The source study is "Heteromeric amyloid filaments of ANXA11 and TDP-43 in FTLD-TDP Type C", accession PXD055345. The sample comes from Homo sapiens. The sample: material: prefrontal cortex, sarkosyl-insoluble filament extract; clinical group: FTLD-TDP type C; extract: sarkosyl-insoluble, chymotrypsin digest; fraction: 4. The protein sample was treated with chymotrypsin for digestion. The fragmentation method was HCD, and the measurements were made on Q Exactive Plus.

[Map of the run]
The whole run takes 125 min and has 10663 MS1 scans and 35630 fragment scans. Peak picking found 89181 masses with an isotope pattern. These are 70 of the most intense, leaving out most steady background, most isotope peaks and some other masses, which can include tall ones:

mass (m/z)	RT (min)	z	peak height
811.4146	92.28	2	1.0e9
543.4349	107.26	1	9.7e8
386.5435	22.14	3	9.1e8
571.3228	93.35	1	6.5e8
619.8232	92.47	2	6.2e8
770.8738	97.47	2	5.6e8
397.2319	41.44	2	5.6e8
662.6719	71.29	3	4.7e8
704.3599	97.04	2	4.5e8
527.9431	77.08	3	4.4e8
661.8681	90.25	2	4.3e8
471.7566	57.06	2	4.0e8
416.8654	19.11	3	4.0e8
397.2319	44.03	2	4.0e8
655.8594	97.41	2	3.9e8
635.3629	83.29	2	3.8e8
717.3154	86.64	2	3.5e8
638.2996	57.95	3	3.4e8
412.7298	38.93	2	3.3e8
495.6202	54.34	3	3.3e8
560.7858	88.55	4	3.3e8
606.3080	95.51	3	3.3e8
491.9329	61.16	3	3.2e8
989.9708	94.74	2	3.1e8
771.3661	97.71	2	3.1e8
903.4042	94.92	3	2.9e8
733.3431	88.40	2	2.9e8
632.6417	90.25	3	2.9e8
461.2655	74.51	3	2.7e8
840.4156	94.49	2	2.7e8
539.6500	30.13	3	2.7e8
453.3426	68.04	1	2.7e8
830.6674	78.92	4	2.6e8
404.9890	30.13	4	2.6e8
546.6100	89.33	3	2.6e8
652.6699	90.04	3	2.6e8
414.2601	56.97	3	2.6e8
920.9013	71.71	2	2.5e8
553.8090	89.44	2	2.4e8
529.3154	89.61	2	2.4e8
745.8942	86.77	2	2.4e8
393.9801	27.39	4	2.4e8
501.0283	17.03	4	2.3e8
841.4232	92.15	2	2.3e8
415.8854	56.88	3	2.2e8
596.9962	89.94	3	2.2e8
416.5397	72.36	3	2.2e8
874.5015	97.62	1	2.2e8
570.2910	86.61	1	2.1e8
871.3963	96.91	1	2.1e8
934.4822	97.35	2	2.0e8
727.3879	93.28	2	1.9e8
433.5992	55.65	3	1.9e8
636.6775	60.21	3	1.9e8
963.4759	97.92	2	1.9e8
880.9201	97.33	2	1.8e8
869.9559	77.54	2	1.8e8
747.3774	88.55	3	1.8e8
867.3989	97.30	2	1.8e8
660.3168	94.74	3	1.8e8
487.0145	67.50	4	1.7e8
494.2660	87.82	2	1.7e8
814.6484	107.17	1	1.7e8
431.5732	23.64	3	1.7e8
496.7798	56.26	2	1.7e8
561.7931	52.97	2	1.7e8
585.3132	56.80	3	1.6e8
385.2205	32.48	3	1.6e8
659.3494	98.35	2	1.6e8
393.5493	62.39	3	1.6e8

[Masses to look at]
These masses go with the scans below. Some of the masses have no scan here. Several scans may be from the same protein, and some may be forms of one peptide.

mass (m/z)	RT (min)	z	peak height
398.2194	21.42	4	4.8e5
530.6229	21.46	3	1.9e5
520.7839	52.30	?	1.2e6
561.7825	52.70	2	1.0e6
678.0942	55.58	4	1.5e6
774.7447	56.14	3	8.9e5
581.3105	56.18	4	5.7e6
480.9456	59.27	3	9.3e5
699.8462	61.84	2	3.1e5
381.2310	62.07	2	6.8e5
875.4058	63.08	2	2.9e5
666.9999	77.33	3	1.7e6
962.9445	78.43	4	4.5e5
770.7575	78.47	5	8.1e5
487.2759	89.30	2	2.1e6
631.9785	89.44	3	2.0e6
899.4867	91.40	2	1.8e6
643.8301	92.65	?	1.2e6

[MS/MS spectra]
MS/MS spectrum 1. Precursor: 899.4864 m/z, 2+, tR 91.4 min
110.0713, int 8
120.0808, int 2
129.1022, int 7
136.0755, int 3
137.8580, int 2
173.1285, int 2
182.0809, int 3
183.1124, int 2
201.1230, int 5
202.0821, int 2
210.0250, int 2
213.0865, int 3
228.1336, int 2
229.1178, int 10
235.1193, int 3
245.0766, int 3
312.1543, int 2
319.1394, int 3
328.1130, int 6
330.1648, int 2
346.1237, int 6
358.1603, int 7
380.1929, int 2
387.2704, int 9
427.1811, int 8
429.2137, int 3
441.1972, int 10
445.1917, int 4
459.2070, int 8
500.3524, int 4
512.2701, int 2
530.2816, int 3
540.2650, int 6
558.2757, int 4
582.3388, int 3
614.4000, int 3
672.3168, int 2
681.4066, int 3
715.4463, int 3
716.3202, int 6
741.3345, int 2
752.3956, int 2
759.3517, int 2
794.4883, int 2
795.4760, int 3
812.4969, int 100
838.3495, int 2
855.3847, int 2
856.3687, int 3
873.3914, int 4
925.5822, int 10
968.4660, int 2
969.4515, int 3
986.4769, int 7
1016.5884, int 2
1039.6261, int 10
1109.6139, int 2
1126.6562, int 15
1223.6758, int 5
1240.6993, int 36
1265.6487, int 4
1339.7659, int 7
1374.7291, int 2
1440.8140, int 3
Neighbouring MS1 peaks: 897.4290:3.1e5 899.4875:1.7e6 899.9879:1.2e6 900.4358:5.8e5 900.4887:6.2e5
Peak assignments: {"y7": 812.4969, "y11": 1240.6993, "y10": 1126.6562, "b2": 229.1178, "y9": 1039.6261, "y8": 925.5822, "b4-H2O": 441.1972, "y3": 387.2704, "b4": 459.2070, "b9": 986.4769, "y12": 1339.7659, "b3": 358.1603, "internal-DET-H2O": 328.1130, "b5-H2O": 540.2650, "internal-DET": 346.1237, "y11-NH3": 1223.6758, "a2": 201.1230, "y4": 500.3524, "internal-DETV": 445.1917, "b8": 873.3914, "b5": 558.2757, "internal-PTNLR": 582.3388, "y13": 1440.8140, "y5": 614.4000, "internal-DE": 245.0766, "b9-NH3": 969.4515, "y7-NH3": 795.4760, "y6": 715.4463, "b8-NH3": 856.3687, "a5": 530.2816, "internal-PTNLRV": 681.4066, "y7-H2O": 794.4883, "b8-H2O": 855.3847, "b9-H2O": 968.4660, "internal-NS": 202.0821, "b6": 672.3168, "b7-H2O": 741.3345, "b7": 759.3517, "a3": 330.1648, "internal-NI": 228.1336}
Rank 1: IDETVNSNIPTNLRVL - 0.99
Source protein: Fibrinogen beta chain (FGB, P02675)

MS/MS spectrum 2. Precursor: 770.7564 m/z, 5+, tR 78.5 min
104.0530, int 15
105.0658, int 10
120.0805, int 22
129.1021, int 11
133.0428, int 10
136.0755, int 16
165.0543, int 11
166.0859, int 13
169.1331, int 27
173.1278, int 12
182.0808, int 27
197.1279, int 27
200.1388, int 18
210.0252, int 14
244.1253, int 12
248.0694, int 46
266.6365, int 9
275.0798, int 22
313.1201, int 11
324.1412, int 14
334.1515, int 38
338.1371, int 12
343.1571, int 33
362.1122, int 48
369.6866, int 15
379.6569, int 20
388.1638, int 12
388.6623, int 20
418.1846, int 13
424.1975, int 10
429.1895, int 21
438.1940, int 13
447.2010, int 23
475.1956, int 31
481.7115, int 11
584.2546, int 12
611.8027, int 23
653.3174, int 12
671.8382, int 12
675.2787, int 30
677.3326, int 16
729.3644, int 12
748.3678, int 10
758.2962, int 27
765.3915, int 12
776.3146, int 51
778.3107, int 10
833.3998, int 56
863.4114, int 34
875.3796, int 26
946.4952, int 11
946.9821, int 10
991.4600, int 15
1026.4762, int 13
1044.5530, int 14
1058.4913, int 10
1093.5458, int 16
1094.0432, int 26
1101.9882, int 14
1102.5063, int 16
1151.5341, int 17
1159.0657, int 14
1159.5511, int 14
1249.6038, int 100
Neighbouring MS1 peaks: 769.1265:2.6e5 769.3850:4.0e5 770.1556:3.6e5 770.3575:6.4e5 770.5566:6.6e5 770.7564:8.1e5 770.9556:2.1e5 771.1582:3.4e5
Peak assignments: {"y22^2+": 1249.6038, "y22^3+": 833.3998, "b6": 776.3146, "internal-SC[Carbamidomethyl]N": 362.1122, "internal-SC[Carbamidomethyl]": 248.0694, "internal-SC[Carbamidomethyl]NI": 475.1956, "b6-H2O": 758.2962, "y1": 182.0808, "internal-PV": 197.1279, "internal-PV-CO": 169.1331, "b7": 875.3796, "internal-C[Carbamidomethyl]N": 275.0798, "b7-H2O^2+": 429.1895, "b6^2+": 388.6623, "b6-H2O^2+": 379.6569, "y20^2+": 1151.5341, "Imm-Y": 136.0755, "Imm-M": 104.0530, "y26^3+": 991.4600, "y19^2+": 1101.9882, "b3": 418.1846, "b7^2+": 438.1940, "b5^2+": 338.1371, "internal-C[Carbamidomethyl]NI": 388.1638, "b8^2+": 481.7115, "y2": 313.1201, "a1": 133.0428, "y18^2+": 1058.4913}
Rank 1: C[Carbamidomethyl]RTPC[Carbamidomethyl]TVSC[Carbamidomethyl]NIPVVSGKEC[Carbamidomethyl]EEIIRKGGETSEMY via the M+3 peak - 0.50; or C[Carbamidomethyl]RTPC[Carbamidomethyl]TVSC[Carbamidomethyl]N[Deamidated]IPVVSGKEC[Carbamidomethyl]EEIIRKGGETSEMY via the M+2 peak - 0.40
A deamidated peptide is hard to tell from a heavier isotope of the unmodified one.
Source protein: Fibrinogen beta chain (FGB, P02675)

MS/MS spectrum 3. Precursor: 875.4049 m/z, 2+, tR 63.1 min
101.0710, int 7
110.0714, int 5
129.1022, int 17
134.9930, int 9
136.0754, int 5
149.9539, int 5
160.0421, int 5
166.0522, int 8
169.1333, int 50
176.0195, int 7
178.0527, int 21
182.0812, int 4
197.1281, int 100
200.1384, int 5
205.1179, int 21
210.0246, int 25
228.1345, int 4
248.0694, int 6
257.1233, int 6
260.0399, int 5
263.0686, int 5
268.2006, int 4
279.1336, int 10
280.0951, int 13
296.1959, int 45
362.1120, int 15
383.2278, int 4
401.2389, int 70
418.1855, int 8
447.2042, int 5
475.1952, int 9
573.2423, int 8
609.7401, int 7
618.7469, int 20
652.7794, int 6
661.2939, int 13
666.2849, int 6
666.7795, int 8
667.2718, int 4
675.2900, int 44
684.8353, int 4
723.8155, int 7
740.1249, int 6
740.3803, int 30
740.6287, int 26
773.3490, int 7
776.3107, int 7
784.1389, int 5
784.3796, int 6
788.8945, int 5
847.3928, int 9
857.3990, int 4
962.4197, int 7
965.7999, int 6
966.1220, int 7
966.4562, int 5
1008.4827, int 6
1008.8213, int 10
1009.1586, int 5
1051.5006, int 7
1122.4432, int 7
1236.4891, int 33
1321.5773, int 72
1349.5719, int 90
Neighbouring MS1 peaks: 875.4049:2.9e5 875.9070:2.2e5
Peak assignments: {"b11": 1349.5719, "a11": 1321.5773, "y4": 401.2389, "internal-PVV": 296.1959, "b11^2+": 675.2900, "b10": 1236.4891, "y2": 205.1179, "b10^2+": 618.7469, "internal-SC[Carbamidomethyl]N": 362.1120, "internal-SC[Carbamidomethyl]NI": 475.1952, "b3": 418.1855, "b11-NH3^2+": 666.7795, "b8": 962.4197, "b10-H2O^2+": 609.7401, "b9": 1122.4432, "b13^2+": 773.3490, "b6": 776.3107, "b12^2+": 723.8155, "b11-H2O^2+": 666.2849, "y4-H2O": 383.2278}
Rank 1: C[Carbamidomethyl]RTPC[Carbamidomethyl]TVSC[Carbamidomethyl]NIPVVS - 0.99
Source protein: Fibrinogen beta chain (FGB, P02675)

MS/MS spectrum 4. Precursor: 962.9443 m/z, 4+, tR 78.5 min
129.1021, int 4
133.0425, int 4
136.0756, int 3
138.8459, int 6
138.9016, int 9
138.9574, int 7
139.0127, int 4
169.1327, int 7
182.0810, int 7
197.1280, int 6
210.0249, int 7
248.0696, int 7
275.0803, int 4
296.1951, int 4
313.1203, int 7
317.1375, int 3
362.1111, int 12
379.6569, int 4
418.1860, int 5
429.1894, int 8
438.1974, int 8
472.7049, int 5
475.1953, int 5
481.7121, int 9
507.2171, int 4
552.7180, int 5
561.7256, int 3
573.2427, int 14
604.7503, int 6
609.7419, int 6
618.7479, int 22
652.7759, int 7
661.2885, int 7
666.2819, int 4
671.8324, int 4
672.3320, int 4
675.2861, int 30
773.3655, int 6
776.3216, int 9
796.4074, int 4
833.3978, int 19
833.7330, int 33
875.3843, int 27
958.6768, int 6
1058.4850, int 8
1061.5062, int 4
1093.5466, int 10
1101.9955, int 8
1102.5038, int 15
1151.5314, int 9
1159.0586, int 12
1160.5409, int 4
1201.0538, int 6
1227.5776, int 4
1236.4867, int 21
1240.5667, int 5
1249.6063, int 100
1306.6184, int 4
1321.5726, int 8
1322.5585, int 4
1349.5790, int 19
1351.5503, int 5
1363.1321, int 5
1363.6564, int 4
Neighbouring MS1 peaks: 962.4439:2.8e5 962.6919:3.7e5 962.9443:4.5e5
Peak assignments: {"y22^2+": 1249.6063, "y22^3+ M+1": 833.7330, "b11^2+": 675.2861, "b7": 875.3843, "b10^2+": 618.7479, "b10": 1236.4867, "y22^3+": 833.3978, "b11": 1349.5790, "y19^2+ M+1": 1102.5038, "internal-SC[Carbamidomethyl]N": 362.1111, "y20^2+": 1151.5314, "b8^2+": 481.7121, "b6": 776.3216, "y18^2+": 1058.4850, "y19^2+": 1101.9955, "b7^2+": 438.1974, "b7-H2O^2+": 429.1894, "a11": 1321.5726, "internal-PV-CO": 169.1327, "y2": 313.1203, "internal-SC[Carbamidomethyl]": 248.0696, "y1": 182.0810, "internal-PV": 197.1280, "y21^2+": 1201.0538, "b10-H2O^2+": 609.7419, "b8-H2O^2+": 472.7049, "internal-SC[Carbamidomethyl]NI": 475.1953, "b3": 418.1860, "b9-H2O^2+": 552.7180, "internal-C[Carbamidomethyl]N": 275.0803, "a1": 133.0425, "b6-H2O^2+": 379.6569, "b11-H2O^2+": 666.2819, "internal-PVV": 296.1951, "b9^2+": 561.7256, "Imm-Y": 136.0756, "b2": 317.1375}
Rank 1: C[Carbamidomethyl]RTPC[Carbamidomethyl]TVSC[Carbamidomethyl]NIPVVSGKEC[Carbamidomethyl]EEIIRKGGETSEMY via the M+2 peak - 0.90
Source protein: Fibrinogen beta chain (FGB, P02675)

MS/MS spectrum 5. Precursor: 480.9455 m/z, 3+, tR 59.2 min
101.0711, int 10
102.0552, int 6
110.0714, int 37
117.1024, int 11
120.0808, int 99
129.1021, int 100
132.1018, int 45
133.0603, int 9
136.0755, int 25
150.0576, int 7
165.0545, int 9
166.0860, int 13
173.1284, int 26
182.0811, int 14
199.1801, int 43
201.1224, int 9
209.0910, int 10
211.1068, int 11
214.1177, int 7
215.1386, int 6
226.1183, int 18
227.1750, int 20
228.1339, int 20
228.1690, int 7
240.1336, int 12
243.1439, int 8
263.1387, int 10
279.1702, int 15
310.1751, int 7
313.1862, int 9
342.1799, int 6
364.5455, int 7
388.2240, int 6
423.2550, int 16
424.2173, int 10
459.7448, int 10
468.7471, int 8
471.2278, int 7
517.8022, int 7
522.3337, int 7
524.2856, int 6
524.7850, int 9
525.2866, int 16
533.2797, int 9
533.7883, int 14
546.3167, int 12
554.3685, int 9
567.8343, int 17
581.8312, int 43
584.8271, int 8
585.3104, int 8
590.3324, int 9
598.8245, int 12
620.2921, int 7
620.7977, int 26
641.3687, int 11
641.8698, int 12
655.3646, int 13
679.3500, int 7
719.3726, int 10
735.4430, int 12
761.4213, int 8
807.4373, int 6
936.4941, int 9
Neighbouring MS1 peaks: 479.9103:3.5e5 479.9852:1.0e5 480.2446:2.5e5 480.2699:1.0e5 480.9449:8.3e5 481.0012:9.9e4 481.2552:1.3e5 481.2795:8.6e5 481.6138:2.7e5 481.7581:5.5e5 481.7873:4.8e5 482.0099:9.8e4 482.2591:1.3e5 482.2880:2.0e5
Peak assignments: {"Imm-F": 120.0808, "y1": 132.1018, "a2": 199.1801, "b11^2+": 581.8312, "Imm-H": 110.0714, "b2": 227.1750, "y2": 279.1702, "b12^2+": 655.3646, "y11-H2O^2+": 598.8245, "b10^2+": 546.3167, "b9^2+": 517.8022, "Imm-E": 102.0552}
Rank 1: LLEKKGDIHGAFL - 0.90
Source protein: Vacuolar protein sorting-associated protein 8 homolog (VPS8, Q8N3P4)

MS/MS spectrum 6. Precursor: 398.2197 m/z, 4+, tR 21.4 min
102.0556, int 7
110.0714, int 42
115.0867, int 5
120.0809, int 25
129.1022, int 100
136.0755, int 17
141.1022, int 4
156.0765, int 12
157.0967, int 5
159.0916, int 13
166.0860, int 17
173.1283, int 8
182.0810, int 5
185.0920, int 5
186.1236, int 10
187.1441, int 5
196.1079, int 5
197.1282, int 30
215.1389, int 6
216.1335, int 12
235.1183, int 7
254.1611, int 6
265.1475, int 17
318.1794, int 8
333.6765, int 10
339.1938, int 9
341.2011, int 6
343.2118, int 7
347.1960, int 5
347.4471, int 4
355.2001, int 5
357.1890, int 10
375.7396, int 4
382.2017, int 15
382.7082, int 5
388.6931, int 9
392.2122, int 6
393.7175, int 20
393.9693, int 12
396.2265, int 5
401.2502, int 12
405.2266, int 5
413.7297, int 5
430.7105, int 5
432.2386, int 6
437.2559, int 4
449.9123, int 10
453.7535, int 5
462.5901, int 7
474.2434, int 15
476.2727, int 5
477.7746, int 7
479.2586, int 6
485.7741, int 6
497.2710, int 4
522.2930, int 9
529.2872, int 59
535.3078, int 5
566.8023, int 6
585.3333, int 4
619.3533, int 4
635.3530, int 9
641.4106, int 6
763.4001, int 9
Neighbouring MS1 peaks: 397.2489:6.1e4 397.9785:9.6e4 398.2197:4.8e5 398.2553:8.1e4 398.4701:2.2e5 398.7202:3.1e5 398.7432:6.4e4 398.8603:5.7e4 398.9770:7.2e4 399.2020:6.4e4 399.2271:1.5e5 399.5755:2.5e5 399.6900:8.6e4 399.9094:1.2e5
Peak assignments: {"y4": 529.2872, "Imm-H": 110.0714, "prec-H2O^4+": 393.7175, "y4^2+": 265.1475, "y6^2+": 382.2017, "y8^2+": 474.2434, "Imm-W": 159.0916, "internal-SKGK": 401.2502, "prec-H2O^4+ M+1": 393.9693, "y12^3+": 449.9123, "y5^2+": 333.6765, "y6": 763.4001, "b13^3+": 462.5901, "a1": 102.0556, "a2": 215.1389, "y10^2+": 566.8023, "y3": 432.2386, "b8-H2O^2+": 405.2266, "b9-H2O^2+": 453.7535, "b5-H2O": 497.2710}
Rank 1: ELSKGKPSPHPRAW - 0.99
Source protein: Protein FAM171B (FAM171B, Q6P995)

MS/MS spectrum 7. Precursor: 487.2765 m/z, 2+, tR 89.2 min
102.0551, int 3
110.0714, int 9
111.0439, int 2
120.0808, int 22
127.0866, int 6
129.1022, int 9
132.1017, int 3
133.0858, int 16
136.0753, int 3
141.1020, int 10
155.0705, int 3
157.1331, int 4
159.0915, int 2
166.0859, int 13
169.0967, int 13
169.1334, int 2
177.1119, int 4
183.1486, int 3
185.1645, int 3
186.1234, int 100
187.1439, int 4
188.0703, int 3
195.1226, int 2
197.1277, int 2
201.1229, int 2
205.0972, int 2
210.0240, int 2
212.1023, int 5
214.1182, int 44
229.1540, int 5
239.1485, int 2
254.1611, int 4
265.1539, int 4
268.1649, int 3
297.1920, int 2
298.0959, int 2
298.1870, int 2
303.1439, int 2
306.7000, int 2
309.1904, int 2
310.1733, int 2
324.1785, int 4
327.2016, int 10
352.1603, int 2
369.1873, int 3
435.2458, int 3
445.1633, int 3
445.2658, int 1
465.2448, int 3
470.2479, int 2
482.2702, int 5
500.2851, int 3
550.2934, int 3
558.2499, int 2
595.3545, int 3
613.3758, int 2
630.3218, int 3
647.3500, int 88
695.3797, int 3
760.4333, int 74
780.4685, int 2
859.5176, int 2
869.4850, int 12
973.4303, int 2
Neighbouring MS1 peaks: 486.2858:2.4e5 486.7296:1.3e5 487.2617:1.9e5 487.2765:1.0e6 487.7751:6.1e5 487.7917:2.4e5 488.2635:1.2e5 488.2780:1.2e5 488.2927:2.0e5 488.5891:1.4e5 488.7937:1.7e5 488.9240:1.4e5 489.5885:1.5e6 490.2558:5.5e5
Peak assignments: {"a2": 186.1234, "y5": 647.3500, "y6": 760.4333, "b2": 214.1182, "Imm-F": 120.0808, "y1": 166.0859, "b3": 327.2016, "internal-LPRD": 482.2702, "y5^2+": 324.1785, "internal-PR": 254.1611, "internal-PRD": 369.1873, "y5-NH3": 630.3218, "y4": 550.2934, "b6": 695.3797, "b3-H2O": 309.1904, "b3-NH3": 310.1733}
Rank 1: NVLPRDLF - 0.98
Source protein: Regulatory-associated protein of mTOR (RPTOR, Q8N122)

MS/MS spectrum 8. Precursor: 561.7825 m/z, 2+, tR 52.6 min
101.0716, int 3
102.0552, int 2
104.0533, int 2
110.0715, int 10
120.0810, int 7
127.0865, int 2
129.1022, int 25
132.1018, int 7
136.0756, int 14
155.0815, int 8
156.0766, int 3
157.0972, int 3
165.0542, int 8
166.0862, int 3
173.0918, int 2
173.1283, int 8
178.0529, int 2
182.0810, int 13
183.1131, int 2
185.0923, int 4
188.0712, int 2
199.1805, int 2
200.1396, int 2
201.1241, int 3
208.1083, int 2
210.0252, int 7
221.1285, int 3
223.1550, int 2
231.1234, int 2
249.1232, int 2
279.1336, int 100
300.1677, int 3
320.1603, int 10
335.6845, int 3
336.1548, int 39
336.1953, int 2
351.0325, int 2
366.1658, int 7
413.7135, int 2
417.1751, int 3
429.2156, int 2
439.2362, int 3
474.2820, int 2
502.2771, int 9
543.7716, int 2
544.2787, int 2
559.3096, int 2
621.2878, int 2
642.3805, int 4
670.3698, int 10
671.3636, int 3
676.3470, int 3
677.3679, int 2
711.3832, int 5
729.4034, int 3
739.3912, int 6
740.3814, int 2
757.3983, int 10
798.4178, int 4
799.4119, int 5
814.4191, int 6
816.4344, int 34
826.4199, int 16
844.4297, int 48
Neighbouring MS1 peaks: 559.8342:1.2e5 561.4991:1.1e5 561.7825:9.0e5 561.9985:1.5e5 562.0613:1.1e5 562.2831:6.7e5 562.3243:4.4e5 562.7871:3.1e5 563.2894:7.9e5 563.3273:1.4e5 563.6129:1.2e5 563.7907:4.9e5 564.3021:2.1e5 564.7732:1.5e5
Peak assignments: {"y2": 279.1336, "b8": 844.4297, "a8": 816.4344, "b8-H2O": 826.4199, "Imm-Y": 136.0756, "y1": 182.0810, "b7": 757.3983, "b6": 670.3698, "b4": 502.2771, "y3": 366.1658, "Imm-F": 120.0810, "b7-H2O": 739.3912, "internal-SP": 185.0923, "a7": 729.4034, "b5^2+": 300.1677, "internal-SP-CO": 157.0972, "b6^2+": 335.6845, "internal-TF-CO": 221.1285, "a4": 474.2820, "b8-H2O^2+": 413.7135, "internal-TF": 249.1232, "y6": 621.2878}
Rank 1: RPTFPASSPY - 0.99
Source protein: Tripeptidyl-peptidase 1 (TPP1, O14773)

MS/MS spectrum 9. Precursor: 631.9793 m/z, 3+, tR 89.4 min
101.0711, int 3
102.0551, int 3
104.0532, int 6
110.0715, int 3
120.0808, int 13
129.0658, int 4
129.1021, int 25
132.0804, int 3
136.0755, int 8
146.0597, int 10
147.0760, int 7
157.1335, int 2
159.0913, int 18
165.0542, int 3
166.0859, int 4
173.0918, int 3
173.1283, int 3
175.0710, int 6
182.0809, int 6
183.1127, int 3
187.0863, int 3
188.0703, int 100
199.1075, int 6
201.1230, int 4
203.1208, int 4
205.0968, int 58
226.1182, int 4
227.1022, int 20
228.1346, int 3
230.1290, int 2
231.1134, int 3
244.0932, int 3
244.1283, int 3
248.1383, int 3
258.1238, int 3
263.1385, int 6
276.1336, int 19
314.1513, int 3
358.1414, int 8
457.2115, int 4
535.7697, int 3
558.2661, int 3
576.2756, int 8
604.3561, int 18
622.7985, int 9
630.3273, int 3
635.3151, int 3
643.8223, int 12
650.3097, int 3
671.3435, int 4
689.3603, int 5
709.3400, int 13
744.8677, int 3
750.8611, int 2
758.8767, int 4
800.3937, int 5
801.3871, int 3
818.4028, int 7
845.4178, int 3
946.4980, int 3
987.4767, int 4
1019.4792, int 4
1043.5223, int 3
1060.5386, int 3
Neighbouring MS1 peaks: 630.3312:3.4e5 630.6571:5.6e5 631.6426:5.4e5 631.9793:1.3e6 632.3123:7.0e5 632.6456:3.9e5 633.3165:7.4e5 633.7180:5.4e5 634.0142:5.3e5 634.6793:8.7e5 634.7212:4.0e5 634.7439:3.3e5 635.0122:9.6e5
Peak assignments: {"y1": 205.0968, "y2": 276.1336, "Imm-W": 159.0913, "b12^2+": 709.3400, "Imm-F": 120.0808, "b11^2+": 643.8223, "internal-PEM": 358.1414, "b5": 576.2756, "b7": 818.4028, "Imm-M": 104.0532, "b7-H2O": 800.3937, "b6": 689.3603, "b2-NH3": 226.1182, "b6-H2O": 671.3435, "b13^2+": 758.8767, "internal-PEMV": 457.2115, "b9": 1060.5386, "y2-H2O": 258.1238, "Imm-E": 102.0551, "b5-H2O": 558.2661, "b8": 946.4980, "y1-H2O": 187.0863, "b9-NH3": 1043.5223}
Rank 1: KNFADLEKNPEMVTAW via the M+1 peak - 0.99
Source protein: Regulatory-associated protein of mTOR (RPTOR, Q8N122)

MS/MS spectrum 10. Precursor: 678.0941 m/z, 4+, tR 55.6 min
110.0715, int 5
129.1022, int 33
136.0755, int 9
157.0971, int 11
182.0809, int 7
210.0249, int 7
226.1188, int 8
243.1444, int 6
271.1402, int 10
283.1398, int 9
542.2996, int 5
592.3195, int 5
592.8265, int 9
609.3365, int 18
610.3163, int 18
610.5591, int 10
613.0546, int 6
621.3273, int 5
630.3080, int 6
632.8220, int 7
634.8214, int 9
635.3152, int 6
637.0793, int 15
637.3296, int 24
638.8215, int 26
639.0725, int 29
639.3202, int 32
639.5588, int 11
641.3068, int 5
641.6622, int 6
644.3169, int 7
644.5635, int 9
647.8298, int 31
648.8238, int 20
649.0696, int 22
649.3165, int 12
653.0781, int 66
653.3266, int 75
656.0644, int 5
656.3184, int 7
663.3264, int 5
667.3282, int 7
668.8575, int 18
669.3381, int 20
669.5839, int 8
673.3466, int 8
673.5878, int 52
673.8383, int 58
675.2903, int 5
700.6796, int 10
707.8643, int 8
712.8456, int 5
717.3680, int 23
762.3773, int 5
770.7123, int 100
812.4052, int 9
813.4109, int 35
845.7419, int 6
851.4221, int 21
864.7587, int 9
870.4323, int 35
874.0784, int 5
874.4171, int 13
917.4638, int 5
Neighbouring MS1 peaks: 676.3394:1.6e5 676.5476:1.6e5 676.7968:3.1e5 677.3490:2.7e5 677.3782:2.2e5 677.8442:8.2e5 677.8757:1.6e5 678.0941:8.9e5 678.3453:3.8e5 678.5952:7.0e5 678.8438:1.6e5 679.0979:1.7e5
Peak assignments: {"y20^3+": 770.7123, "y23^4+ M+1": 653.3266, "y23^4+": 653.0781, "prec-NH3^4+ M+1": 673.8383, "prec-NH3^4+": 673.5878, "y23^3+": 870.4323, "y21^3+": 813.4109, "a2": 129.1022, "y11-NH3^2+": 639.3202, "y11^2+": 647.8298, "y11-H2O^2+": 638.8215, "y19^3+": 717.3680, "y22^3+": 851.4221, "y5": 609.3365, "b2": 157.0971, "b19^3+": 700.6796, "b3": 271.1402, "Imm-Y": 136.0755, "b12-NH3^2+": 634.8214, "y14^2+": 812.4052, "prec-H2O^4+": 673.3466, "b13^2+": 707.8643, "y1": 182.0809, "a3": 243.1444, "y16-NH3^2+": 917.4638}
Rank 1: VGNKC[Carbamidomethyl]DLAARTVESRQAQDLARSY via the M+1 peak - 0.90
Source protein: GTPase HRas (HRAS, P01112)

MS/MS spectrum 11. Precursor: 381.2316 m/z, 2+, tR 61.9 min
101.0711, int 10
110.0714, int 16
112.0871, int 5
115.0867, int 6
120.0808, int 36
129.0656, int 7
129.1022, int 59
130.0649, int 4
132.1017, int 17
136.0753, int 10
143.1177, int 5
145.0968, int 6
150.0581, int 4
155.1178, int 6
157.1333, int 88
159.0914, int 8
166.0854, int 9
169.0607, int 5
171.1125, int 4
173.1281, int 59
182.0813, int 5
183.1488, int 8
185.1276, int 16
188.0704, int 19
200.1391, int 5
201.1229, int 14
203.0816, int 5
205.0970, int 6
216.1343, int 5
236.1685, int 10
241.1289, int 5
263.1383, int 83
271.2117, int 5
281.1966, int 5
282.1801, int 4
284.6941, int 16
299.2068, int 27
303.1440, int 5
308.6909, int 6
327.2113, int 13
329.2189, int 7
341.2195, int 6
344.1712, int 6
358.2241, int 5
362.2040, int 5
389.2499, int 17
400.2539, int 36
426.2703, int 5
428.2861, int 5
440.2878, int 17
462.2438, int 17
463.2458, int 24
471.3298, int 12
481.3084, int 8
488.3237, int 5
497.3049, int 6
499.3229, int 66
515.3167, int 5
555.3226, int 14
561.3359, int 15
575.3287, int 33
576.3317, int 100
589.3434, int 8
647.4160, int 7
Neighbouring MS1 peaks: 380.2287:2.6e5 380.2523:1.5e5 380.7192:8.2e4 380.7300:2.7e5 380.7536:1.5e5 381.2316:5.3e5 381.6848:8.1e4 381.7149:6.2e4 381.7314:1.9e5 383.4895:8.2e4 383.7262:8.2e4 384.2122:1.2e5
Peak assignments: {"y2": 263.1383, "b5": 499.3229, "a2": 173.1281, "Imm-F": 120.0808, "b4": 400.2539, "internal-KAV": 299.2068, "y5": 561.3359, "b2": 201.1229, "a5": 471.3298, "y1": 166.0854, "b5-H2O": 481.3084, "b3": 329.2189, "y3": 362.2040}
Rank 1: SIKAVPF - 0.95
Source protein: ADP-ribosylation factor-like protein 15 (ARL15, Q9NXU5)

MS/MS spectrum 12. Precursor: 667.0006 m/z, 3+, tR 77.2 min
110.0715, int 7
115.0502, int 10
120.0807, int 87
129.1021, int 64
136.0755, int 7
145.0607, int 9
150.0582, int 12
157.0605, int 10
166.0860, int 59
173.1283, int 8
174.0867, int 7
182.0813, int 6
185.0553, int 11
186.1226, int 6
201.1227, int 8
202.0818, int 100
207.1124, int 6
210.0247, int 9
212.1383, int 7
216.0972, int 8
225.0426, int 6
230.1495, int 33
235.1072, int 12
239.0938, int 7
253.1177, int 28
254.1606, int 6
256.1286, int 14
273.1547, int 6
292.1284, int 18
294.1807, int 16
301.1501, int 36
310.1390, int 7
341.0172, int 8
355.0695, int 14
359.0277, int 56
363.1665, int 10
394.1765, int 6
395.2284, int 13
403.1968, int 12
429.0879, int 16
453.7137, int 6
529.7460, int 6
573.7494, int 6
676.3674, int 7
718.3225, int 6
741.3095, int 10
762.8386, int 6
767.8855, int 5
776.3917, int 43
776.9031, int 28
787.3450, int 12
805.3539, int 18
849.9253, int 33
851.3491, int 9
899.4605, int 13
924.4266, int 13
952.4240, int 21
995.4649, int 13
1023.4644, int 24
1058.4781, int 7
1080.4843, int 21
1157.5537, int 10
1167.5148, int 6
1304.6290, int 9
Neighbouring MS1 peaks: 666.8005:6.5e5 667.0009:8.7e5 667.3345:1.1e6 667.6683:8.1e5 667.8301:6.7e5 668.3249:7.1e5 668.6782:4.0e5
Peak assignments: {"b2": 202.0818, "Imm-F": 120.0807, "y1": 166.0860, "y13^2+": 776.3917, "b3": 301.1501, "internal-TK": 230.1495, "y14^2+": 849.9253, "internal-YQ": 292.1284, "y2": 294.1807, "y15^2+": 899.4605, "y3": 395.2284, "b2-NH3": 185.0553, "internal-VT-CO": 173.1283, "internal-VT": 201.1227, "Imm-Y": 136.0755, "a2": 174.0867, "internal-TK-H2O": 212.1383, "y6-H2O": 676.3674, "internal-PR": 254.1606, "a3": 273.1547, "y13-NH3^2+": 767.8855}
Rank 1: SNVFPRPSYQEEAVTKF - 0.90
Source protein: Tripeptidyl-peptidase 1 (TPP1, O14773)

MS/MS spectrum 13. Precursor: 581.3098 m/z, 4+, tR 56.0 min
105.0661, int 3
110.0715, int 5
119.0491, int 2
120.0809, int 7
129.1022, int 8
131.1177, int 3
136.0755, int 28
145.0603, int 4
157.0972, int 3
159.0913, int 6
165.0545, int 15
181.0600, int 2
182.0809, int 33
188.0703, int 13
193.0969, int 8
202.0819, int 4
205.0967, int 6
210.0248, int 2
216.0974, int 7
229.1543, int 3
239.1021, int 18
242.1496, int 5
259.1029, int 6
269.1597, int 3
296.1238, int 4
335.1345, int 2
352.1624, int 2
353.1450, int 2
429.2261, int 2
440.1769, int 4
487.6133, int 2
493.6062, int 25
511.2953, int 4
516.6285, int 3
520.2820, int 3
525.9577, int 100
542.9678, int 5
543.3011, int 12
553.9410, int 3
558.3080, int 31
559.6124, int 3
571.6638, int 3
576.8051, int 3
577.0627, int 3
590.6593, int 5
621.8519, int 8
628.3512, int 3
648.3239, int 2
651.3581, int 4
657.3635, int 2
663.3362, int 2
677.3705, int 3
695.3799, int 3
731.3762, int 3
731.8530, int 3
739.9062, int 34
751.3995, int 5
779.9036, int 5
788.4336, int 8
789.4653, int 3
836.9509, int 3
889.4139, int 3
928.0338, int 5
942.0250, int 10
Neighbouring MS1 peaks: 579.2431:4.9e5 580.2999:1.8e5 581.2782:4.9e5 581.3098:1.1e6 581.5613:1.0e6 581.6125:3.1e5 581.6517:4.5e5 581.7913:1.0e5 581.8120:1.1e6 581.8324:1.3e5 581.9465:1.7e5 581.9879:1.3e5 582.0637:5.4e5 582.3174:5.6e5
Peak assignments: {"b14^3+": 525.9577, "b13^2+": 739.9062, "y1": 182.0809, "b15^3+": 558.3080, "Imm-Y": 136.0755, "b13^3+": 493.6062, "y2": 239.1021, "b17^2+": 942.0250, "b14^2+": 788.4336, "internal-SGGG": 259.1029, "b16^3+": 590.6593, "internal-SGG": 202.0819, "internal-SG": 145.0603, "b4-NH3": 511.2953, "y3": 296.1238, "y5": 440.1769, "b20^3+": 695.3799, "b17^3+": 628.3512, "prec-H2O^4+": 576.8051, "b15^2+": 836.9509, "b7^2+": 429.2261, "y4-H2O": 335.1345, "b5": 657.3635, "y4": 353.1450}
Rank 1: DKKREEAPSLRPAPPPISGGGY - 0.99
Source protein: Fibrinogen beta chain (FGB, P02675)

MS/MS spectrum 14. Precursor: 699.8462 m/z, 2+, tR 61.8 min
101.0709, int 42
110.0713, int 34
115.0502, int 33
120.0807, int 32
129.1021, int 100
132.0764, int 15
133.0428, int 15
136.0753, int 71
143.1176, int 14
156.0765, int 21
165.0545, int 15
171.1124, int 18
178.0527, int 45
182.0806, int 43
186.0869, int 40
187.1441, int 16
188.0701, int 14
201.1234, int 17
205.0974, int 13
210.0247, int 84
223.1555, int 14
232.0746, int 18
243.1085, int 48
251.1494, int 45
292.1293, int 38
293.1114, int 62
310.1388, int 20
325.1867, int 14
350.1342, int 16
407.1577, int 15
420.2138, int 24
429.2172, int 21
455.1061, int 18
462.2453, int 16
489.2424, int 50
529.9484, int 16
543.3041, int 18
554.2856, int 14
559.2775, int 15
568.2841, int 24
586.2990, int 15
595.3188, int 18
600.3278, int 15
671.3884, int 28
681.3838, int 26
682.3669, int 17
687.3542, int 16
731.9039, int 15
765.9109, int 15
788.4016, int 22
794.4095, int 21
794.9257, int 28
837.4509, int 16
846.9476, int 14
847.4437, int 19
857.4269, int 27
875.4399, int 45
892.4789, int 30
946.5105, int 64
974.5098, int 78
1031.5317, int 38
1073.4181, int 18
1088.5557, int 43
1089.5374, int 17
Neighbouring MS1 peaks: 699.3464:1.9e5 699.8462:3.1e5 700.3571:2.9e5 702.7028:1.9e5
Peak assignments: {"b9": 974.5098, "Imm-Y": 136.0753, "a9": 946.5105, "y2-NH3": 293.1114, "internal-GGQ": 243.1085, "b8": 875.4399, "y1": 182.0806, "b11": 1088.5557, "Imm-Q": 101.0709, "b10": 1031.5317, "y2-H2O": 292.1293, "b8-H2O": 857.4269, "b7": 788.4016, "b8-H2O^2+": 429.2172, "y2": 310.1388, "a8": 847.4437, "b4": 543.3041, "b6": 687.3542, "y3-NH3": 350.1342, "b5": 600.3278, "Imm-C(cam)": 133.0428, "y4-NH3": 407.1577}
Rank 1: RLC[Carbamidomethyl]LGSTSVGGQY via the M+1 peak - 0.99
Source protein: Vacuolar protein sorting-associated protein 8 homolog (VPS8, Q8N3P4)

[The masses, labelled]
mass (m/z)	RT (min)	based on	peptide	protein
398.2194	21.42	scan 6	ELSKGKPSPHPRAW	FAM171B
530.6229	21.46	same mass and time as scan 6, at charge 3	ELSKGKPSPHPRAW	FAM171B
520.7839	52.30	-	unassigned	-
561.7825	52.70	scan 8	RPTFPASSPY	TPP1
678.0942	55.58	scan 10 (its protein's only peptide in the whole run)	VGNKC[Carbamidomethyl]DLAARTVESRQAQDLARSY via the M+1 peak	HRAS (rests on one peptide)
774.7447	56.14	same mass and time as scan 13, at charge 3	DKKREEAPSLRPAPPPISGGGY	FGB
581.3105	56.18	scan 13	DKKREEAPSLRPAPPPISGGGY	FGB
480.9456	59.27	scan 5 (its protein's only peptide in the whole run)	LLEKKGDIHGAFL	VPS8 (rests on one peptide)
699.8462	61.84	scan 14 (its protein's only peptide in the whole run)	RLC[Carbamidomethyl]LGSTSVGGQY via the M+1 peak	VPS8 (rests on one peptide)
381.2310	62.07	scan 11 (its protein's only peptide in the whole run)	SIKAVPF	ARL15 (rests on one peptide)
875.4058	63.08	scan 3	C[Carbamidomethyl]RTPC[Carbamidomethyl]TVSC[Carbamidomethyl]NIPVVS	FGB
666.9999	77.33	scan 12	SNVFPRPSYQEEAVTKF	TPP1
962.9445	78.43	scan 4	C[Carbamidomethyl]RTPC[Carbamidomethyl]TVSC[Carbamidomethyl]NIPVVSGKEC[Carbamidomethyl]EEIIRKGGETSEMY via the M+2 peak	FGB
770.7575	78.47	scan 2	C[Carbamidomethyl]RTPC[Carbamidomethyl]TVSC[Carbamidomethyl]NIPVVSGKEC[Carbamidomethyl]EEIIRKGGETSEMY via the M+3 peak (uncertain)	FGB
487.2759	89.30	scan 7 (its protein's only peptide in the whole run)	NVLPRDLF	RPTOR (rests on one peptide)
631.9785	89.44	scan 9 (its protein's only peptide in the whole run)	KNFADLEKNPEMVTAW via the M+1 peak	RPTOR (rests on one peptide)
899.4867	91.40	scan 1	IDETVNSNIPTNLRVL	FGB
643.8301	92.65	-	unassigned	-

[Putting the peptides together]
- Scans 1, 2, 3, 4 and 13: 4 peptides of Fibrinogen beta chain (FGB, P02675). These scans cover residues 50-71, 183-198 and 223-255 of its 491 residues.
- Scans 5 and 14: 2 peptides of Vacuolar protein sorting-associated protein 8 homolog (VPS8, Q8N3P4). These scans cover residues 187-199 and 1075-1087 of its 1428 residues.
- Scans 7 and 9: 2 peptides of Regulatory-associated protein of mTOR (RPTOR, Q8N122). These scans cover residues 326-333 and 1097-1112 of its 1335 residues.
- Scans 8 and 12: 2 peptides of Tripeptidyl-peptidase 1 (TPP1, O14773). These scans cover residues 375-384 and 413-429 of its 563 residues.